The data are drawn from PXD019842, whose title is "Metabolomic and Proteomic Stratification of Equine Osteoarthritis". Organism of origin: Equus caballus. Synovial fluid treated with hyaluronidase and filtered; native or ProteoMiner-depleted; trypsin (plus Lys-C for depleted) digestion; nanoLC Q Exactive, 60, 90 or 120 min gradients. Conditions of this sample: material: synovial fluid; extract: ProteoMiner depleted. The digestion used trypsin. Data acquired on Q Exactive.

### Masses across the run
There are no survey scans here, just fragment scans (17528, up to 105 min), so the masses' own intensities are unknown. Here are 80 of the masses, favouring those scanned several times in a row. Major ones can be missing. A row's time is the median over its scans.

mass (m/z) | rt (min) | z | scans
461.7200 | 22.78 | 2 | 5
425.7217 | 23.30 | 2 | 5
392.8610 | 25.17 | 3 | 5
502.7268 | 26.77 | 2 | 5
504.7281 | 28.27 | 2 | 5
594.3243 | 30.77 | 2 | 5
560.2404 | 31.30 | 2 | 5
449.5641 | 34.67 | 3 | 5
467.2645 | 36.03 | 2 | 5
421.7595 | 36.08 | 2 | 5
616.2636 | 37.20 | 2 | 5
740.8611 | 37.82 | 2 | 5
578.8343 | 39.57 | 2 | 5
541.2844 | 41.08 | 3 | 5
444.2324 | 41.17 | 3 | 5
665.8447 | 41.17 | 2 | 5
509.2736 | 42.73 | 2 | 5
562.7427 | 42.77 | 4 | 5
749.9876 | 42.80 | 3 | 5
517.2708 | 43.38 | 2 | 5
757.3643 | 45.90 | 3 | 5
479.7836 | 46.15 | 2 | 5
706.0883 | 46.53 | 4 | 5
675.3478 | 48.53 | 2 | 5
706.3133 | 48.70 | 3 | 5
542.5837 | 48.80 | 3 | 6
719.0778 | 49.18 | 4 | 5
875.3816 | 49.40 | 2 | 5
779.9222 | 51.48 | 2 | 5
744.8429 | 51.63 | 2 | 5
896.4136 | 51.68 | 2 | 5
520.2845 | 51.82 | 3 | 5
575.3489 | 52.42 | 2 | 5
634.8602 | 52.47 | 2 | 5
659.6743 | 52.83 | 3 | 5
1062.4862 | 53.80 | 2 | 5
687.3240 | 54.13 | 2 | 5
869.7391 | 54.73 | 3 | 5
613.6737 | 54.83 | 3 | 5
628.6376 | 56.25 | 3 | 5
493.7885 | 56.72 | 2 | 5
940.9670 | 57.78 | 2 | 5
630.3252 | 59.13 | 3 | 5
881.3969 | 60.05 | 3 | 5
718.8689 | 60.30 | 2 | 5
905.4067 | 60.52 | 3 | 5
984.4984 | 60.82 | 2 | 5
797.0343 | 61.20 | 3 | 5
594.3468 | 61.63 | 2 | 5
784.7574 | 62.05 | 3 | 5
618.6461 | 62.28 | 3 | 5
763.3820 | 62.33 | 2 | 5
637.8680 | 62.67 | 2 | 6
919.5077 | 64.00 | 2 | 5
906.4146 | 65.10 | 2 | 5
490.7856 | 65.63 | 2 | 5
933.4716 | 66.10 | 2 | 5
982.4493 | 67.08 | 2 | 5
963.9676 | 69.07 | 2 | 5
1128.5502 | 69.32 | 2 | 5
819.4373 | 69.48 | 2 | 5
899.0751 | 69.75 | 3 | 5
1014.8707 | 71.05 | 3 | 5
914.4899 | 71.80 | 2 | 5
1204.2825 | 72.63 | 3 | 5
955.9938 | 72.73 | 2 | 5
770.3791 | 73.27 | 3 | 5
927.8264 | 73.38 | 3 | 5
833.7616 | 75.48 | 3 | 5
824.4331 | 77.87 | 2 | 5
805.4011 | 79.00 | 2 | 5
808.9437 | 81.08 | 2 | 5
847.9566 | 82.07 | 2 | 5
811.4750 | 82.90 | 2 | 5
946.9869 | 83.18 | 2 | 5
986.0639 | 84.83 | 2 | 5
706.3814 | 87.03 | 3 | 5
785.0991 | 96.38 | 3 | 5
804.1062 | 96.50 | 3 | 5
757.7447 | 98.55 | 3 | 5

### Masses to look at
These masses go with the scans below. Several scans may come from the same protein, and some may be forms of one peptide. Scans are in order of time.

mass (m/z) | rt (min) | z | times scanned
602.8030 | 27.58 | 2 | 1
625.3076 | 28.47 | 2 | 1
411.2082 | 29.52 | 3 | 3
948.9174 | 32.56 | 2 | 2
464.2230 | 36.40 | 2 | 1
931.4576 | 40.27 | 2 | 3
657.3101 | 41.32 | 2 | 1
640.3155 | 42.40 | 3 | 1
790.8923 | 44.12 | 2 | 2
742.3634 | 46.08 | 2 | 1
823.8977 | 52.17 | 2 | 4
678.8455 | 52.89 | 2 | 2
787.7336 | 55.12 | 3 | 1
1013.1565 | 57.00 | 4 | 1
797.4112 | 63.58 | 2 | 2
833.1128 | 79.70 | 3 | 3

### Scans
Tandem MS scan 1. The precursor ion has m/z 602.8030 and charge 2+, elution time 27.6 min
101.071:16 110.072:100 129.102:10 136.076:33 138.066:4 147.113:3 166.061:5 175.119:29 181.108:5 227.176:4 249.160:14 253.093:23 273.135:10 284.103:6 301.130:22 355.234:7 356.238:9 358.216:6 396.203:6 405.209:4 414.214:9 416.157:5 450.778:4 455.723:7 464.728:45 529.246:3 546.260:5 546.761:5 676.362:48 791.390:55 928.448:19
Fragment annotation:
H immonium 110.072
Y immonium 136.076
y1 175.119
a2 249.160
HD internal 253.093
YH-CO internal 273.135
YH internal 301.130
y7^2 396.203
y3 405.209
b3 414.214
YHD internal 416.157
y8-H2O^2 455.723
y8^2 464.728
b4 529.246
y9^2 546.260
y9^2 M+1 546.761
y6 676.362
y7 791.390
y8 928.448
Top hit: IYHDGTITER 99%
From: Complement factor D (A0A3Q2LBP6)

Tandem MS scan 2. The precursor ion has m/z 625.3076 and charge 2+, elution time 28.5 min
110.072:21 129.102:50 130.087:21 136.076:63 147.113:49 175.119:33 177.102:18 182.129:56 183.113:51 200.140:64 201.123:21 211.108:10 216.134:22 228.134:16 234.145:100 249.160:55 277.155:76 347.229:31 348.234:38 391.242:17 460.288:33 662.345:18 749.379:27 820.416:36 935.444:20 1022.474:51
Fragment annotation:
y1 175.119
a2 200.140
b2-NH3 211.108
b2 228.134
y4 460.288
y6 662.345
y7 749.379
y8 820.416
y9 935.444
y10 1022.474
Top hit: QVSDASSDLTAR 99%
From: Pantetheinase (VNN1, F6Z129)

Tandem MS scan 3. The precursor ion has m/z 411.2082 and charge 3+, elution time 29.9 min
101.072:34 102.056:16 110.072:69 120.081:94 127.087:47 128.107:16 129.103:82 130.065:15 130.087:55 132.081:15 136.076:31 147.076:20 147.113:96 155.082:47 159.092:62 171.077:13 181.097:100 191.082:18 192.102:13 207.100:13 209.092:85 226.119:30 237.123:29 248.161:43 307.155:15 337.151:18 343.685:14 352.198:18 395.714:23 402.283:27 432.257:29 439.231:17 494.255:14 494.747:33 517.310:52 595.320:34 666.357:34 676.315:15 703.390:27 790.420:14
Fragment annotation: nothing assigned
Top hit: unassigned

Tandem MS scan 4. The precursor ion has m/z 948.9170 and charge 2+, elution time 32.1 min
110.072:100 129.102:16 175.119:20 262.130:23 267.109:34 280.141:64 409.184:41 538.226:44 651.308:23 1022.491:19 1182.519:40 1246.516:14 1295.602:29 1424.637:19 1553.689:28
Fragment annotation:
H immonium 110.072
y1 175.119
b3-H2O 262.130
HE internal 267.109
b3 280.141
b4 409.184
b5 538.226
b6 651.308
y9-CH4SO 1022.491
y10-CH4SO 1182.519
y10 1246.516
y11-CH4SO 1295.602
y13-CH4SO 1553.689
Top hit: AAHEEIC[Carbamidomethyl]TTNEGVM[Oxidation]YR 90%
From: Fibronectin (FN1, Q28377)

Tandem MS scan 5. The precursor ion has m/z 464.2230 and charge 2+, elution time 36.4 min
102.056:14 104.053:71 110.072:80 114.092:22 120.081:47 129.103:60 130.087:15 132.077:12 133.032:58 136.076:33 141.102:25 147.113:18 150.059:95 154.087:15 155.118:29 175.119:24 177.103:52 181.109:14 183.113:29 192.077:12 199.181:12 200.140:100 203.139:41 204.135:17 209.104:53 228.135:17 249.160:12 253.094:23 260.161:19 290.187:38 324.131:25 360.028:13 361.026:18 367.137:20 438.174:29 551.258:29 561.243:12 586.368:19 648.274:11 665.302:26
Fragment annotation:
M immonium 104.053
H immonium 110.072
y1 150.059
a2 200.140
b2 228.135
AHD internal 324.131
HDN internal 367.137
AHDN internal 438.174
b5 551.258
b6-NH3 648.274
b6 665.302
Top hit: NIAHDNLM 98%
From: C4a anaphylatoxin (LOC100059239, A0A9L0R7H5)

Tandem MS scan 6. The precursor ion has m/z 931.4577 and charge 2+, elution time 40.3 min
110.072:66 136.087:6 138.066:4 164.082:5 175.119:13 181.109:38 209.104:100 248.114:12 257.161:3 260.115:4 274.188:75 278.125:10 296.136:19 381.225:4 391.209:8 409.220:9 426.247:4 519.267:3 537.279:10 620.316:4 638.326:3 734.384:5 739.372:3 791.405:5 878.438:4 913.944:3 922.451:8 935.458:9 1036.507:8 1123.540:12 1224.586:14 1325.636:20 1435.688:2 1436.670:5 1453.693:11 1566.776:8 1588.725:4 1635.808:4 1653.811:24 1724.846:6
Fragment annotation:
H immonium 110.072
y1 175.119
a2 181.109
b2 209.104
y2-NH3 257.161
y2 274.188
b3-H2O 278.125
b3 296.136
a4 381.225
b4-H2O 391.209
b4 409.220
b5-H2O 519.267
b5 537.279
b6-H2O 620.316
b6 638.326
y6 734.384
b7 739.372
y7 791.405
y8 878.438
precursor-H2O^2 922.451
y9 935.458
y10 1036.507
y11 1123.540
y12 1224.586
y13 1325.636
y14-H2O 1435.688
y14-NH3 1436.670
y14 1453.693
y15 1566.776
b16 1588.725
y16-H2O 1635.808
y16 1653.811
y17 1724.846
Top hit: HASLQTTSTGSGPFTDVR 99%
From: Fibronectin (FN1, Q28377)

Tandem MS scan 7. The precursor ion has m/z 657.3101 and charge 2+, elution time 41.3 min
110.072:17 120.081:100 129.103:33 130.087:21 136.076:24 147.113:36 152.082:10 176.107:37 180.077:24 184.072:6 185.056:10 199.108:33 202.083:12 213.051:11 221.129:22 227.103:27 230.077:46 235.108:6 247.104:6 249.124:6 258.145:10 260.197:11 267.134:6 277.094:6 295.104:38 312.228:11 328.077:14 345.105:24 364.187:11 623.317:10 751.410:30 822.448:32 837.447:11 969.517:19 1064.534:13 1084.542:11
Fragment annotation:
F immonium 120.081
y1-H2O 129.103
y1-NH3 130.087
y1 147.113
a2 202.083
b2-NH3 213.051
b2 230.077
SF internal 235.108
b3-NH3 328.077
b3 345.105
y6 751.410
y7 822.448
y8 969.517
y9 1084.542
Top hit: NDDFASFRVDK 99%
From: Histidine-rich glycoprotein (hrg, A0A915VF08)

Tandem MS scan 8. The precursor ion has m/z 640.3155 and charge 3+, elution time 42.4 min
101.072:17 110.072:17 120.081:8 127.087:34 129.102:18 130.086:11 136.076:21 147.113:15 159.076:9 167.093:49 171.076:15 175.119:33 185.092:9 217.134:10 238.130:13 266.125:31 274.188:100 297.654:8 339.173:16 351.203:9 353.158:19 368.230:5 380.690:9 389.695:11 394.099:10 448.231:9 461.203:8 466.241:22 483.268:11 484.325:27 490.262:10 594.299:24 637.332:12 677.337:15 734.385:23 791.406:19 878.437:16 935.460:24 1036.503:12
Relative to scan 6, this peptide measures about 57.02 Da heavier. The peaks in common include that scan's y1, y2, y6, y7, y8, y9 and y10. Moved by the same mass: that scan's b2 to 266.125, b3 to 353.158, b4 to 466.241, b5 to 594.299.
Fragment annotation:
Q immonium 101.072
H immonium 110.072
F immonium 120.081
AS internal 159.076
a1 167.093
y1 175.119
a2 238.130
b2 266.125
y2 274.188
b5^2 297.654
b6-H2O^2 339.173
b3 353.158
b7-H2O^2 389.695
b4-H2O 448.231
PFTD internal 461.203
b4 466.241
y4 490.262
b5 594.299
y5 637.332
b6-H2O 677.337
y6 734.385
y7 791.406
y8 878.437
y9 935.460
y10 1036.503
Top hit: [Carbamidomethyl]-HASLQTTSTGSGPFTDVR 65% or H[Carbamidomethyl]ASLQTTSTGSGPFTDVR 10% or other 25%
From: Fibronectin (FN1, Q28377), if the peptide is right

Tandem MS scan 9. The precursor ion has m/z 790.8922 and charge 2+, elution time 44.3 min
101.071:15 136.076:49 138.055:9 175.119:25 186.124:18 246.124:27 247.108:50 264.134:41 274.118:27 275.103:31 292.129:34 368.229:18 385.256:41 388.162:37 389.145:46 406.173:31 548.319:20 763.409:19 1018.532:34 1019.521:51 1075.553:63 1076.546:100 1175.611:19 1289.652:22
Fragment annotation: nothing assigned
Top hit: no confident match

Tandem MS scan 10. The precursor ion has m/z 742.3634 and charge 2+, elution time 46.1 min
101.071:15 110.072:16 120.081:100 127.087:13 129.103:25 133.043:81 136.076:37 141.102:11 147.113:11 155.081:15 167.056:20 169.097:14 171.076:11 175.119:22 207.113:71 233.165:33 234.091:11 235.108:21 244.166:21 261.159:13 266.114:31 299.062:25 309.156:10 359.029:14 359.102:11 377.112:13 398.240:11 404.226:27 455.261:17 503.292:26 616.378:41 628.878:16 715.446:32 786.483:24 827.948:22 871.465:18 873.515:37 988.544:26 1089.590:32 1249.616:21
Fragment annotation:
Q immonium 101.071
F immonium 120.081
C(cam) immonium 133.043
y1 175.119
a2 207.113
b2 235.108
C[Carbamidomethyl]TD-H2O internal 359.102
C[Carbamidomethyl]TD internal 377.112
y3 404.226
y4 503.292
y5 616.378
y6 715.446
y7 786.483
y8 873.515
y9 988.544
y10 1089.590
y11 1249.616
Top hit: SFC[Carbamidomethyl]TDSAVLVQTR 99%
From: Fibronectin (FN1, Q28377)

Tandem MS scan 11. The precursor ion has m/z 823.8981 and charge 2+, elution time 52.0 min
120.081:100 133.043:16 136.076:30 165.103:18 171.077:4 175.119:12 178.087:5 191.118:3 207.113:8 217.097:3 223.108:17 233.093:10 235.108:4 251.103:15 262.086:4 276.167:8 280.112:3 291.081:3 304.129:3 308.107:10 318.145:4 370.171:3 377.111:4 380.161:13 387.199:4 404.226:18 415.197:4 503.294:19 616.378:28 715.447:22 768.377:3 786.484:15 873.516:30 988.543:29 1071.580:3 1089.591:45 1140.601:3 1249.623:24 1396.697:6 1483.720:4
Compared with scan 10, this peptide measures about 163.07 Da heavier. Recurring here: that scan's y4, y5, y6, y7, y8, y9, y10 and y11.
Fragment annotation:
F immonium 120.081
C(cam) immonium 133.043
Y immonium 136.076
y1 175.119
SF-CO internal 207.113
SF-H2O internal 217.097
a2 223.108
b2-H2O 233.093
SF internal 235.108
b2 251.103
C[Carbamidomethyl]T internal 262.086
y2 276.167
FC[Carbamidomethyl]-CO internal 280.112
FC[Carbamidomethyl] internal 308.107
C[Carbamidomethyl]TD internal 377.111
b3-H2O 380.161
y3-NH3 387.199
y3 404.226
y4 503.294
y5 616.378
y6 715.447
y7 786.484
y8 873.516
y9 988.543
y10-H2O 1071.580
y10 1089.591
y11 1249.623
y12 1396.697
y13 1483.720
Top hit: YSFC[Carbamidomethyl]TDSAVLVQTR 99%
From: Fibronectin (FN1, Q28377)

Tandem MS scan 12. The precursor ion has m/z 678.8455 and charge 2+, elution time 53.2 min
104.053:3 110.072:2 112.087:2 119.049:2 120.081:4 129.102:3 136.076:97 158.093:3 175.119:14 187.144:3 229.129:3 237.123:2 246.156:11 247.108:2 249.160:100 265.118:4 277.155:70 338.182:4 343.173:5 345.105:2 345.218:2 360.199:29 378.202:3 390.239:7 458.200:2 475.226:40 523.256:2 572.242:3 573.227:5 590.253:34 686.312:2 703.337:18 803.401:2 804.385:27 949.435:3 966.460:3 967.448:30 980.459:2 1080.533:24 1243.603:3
Fragment annotation:
R-NH3 immonium 112.087
Y immonium 136.076
y1-NH3 158.093
y1 175.119
y2-NH3 229.129
YT-CO internal 237.123
y2 246.156
YT-H2O internal 247.108
a2 249.160
YT internal 265.118
b2 277.155
y3-NH3 343.173
N[Deamidated]DN internal 345.105
y3 360.199
LYT internal 378.202
b3 390.239
y4-NH3 458.200
y4 475.226
y5-H2O 572.242
y5-NH3 573.227
y5 590.253
y6-NH3 686.312
y6 703.337
y7 804.385
y8-H2O 949.435
y8 967.448
b8-NH3 980.459
y9 1080.533
y10 1243.603
Top hit: IYLYTLN[Deamidated]DNAR 99%
From: Fibronectin (FN1, Q28377)

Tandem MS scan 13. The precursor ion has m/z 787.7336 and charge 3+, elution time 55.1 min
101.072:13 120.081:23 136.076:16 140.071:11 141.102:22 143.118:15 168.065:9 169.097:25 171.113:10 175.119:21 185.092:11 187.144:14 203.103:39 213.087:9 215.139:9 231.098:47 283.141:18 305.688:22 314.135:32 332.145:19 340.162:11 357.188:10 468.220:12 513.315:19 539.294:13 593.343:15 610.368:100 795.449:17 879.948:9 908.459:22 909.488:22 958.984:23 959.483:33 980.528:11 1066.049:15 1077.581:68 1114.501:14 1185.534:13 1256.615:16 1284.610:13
Fragment annotation:
Q immonium 101.072
F immonium 120.081
PA-CO internal 141.102
AV-CO internal 143.118
PA internal 169.097
AV internal 171.113
y1 175.119
TI-CO internal 187.144
a2 203.103
b2-H2O 213.087
TI internal 215.139
b2 231.098
PAN internal 283.141
y5^2 305.688
b3-H2O 314.135
b3 332.145
PANG internal 340.162
PANGQ internal 468.220
y4 513.315
y10^2 539.294
y5-NH3 593.343
y5 610.368
y7 795.449
y16^2 879.948
y17^2 908.459
y8 909.488
y18^2 958.984
b9-H2O 959.483
y9 980.528
y20^2 1066.049
y10 1077.581
b10 1114.501
b11 1185.534
a12 1256.615
b12 1284.610
Top hit: TETITGFQVDAVPANGQPPIQR + a sodium ion in place of a proton (+21.982 Da) (site open) 90%
From: Fibronectin (FN1, Q28377)

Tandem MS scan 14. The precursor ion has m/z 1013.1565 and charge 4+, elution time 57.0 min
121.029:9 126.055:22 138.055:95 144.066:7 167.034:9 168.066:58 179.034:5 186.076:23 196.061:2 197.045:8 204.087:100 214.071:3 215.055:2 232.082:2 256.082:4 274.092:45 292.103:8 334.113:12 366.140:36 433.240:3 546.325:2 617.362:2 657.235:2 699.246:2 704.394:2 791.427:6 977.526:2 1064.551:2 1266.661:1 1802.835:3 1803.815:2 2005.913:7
Fragment annotation:
ox HexNAc fragment 138.055
ox HexNAc fragment 144.066
ox HexNAc-2H2O 168.066
ox HexNAc-H2O 186.076
ox HexNAc 204.087
ox NeuAc-H2O 274.092
ox NeuAc 292.103
ox HexHexNAc 366.140
y4 433.240
y5 546.325
y6 617.362
ox HexHexNAcNeuAc 657.235
y7 704.394
y8 791.427
y10 977.526
y11 1064.551
y13 1266.661
Y0 1802.835
Y1 2005.913
Top hit: DFN[Glycan:HexNAc5Hex4NeuAc2]C[Carbamidomethyl]TTSSVSSALANTK as its M+1 isotope 90%
From: Histidine-rich glycoprotein (hrg, A0A915VF08)

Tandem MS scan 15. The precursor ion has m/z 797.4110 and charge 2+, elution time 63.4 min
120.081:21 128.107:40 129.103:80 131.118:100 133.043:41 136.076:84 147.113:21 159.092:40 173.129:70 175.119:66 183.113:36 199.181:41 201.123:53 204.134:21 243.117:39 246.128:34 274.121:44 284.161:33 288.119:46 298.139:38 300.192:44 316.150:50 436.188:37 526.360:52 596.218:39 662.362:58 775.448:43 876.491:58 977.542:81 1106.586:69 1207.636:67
Fragment annotation:
W immonium 159.092
a2 173.129
y1 175.119
b2-H2O 183.113
b2 201.123
SW internal 274.121
TDA internal 288.119
b3-H2O 298.139
b3 316.150
y5 662.362
y6 775.448
y7 876.491
y8 977.542
y9 1106.586
y10 1207.636
Top hit: VTDATETTITISWR 99%
From: Fibronectin (FN1, Q28377)

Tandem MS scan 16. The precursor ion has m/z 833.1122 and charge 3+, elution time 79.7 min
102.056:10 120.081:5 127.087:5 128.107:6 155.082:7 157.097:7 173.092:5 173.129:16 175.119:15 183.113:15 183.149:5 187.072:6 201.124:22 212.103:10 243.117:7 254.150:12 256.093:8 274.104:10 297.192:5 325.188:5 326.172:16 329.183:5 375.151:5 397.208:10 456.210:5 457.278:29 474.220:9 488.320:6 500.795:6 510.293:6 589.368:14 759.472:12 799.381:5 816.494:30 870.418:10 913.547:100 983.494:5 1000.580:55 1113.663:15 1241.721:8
Fragment annotation:
E immonium 102.056
PG-CO internal 127.087
PG internal 155.082
TA internal 173.092
a2 173.129
y1 175.119
b2-H2O 183.113
DA internal 187.072
b2 201.124
PGG internal 212.103
b3-H2O 254.150
ASD-H2O internal 256.093
ASD internal 274.104
PGGL internal 325.188
DPL internal 326.172
ALGS internal 329.183
TASD internal 375.151
PLDA internal 397.208
b5-H2O 456.210
y9^2 457.278
b5 474.220
y4 488.320
y10^2 500.795
PLDAL internal 510.293
y5 589.368
y7 759.472
b8 799.381
y8 816.494
b9 870.418
y9 913.547
y10 1000.580
y11 1113.663
y13 1241.721
Top hit: VTASDPLDALGSEGALSPGGLTSLLR 99%
From: C4a anaphylatoxin (LOC100059239, A0A9L0R7H5)

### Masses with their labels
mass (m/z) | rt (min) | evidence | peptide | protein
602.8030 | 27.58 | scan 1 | IYHDGTITER | Complement factor D (A0A3Q2LBP6)
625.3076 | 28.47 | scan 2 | QVSDASSDLTAR | VNN1
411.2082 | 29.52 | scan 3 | not assigned | -
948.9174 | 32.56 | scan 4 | AAHEEIC[Carbamidomethyl]TTNEGVM[Oxidation]YR | FN1
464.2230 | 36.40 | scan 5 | NIAHDNLM | C4a anaphylatoxin (A0A9L0R7H5)
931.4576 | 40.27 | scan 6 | HASLQTTSTGSGPFTDVR | FN1
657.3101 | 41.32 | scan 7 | NDDFASFRVDK | hrg
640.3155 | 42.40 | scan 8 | [Carbamidomethyl]-HASLQTTSTGSGPFTDVR (uncertain) | FN1, if the peptide is right
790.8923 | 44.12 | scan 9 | not assigned | -
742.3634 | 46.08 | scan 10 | SFC[Carbamidomethyl]TDSAVLVQTR | FN1
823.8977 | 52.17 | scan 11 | YSFC[Carbamidomethyl]TDSAVLVQTR | FN1
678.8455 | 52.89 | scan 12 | IYLYTLN[Deamidated]DNAR | FN1
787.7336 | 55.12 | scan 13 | TETITGFQVDAVPANGQPPIQR plus a sodium ion in place of a proton (+21.982 Da), site not determined | FN1
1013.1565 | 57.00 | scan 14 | DFN[Glycan:HexNAc5Hex4NeuAc2]C[Carbamidomethyl]TTSSVSSALANTK as its M+1 isotope | hrg
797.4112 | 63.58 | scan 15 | VTDATETTITISWR | FN1
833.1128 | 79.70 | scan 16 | VTASDPLDALGSEGALSPGGLTSLLR | C4a anaphylatoxin (A0A9L0R7H5)

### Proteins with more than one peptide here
- Scans 4, 6, 10, 11, 12, 13 and 15: 7 peptides of Fibronectin (FN1, Q28377). These scans cover residues 273-290, 398-411, 464-479, 1913-1926, 1929-1950 and 1972-1982 of its 2477 residues. Scan 8 may belong here too.
- Scans 5 and 16: 2 peptides of C4a anaphylatoxin (LOC100059239, A0A9L0R7H5). These scans cover residues 980-1005 and 1211-1218 of its 1744 residues.
- Scans 7 and 14: 2 peptides of Histidine-rich glycoprotein (hrg, A0A915VF08). These scans cover residues 126-142 and 172-182 of its 509 residues.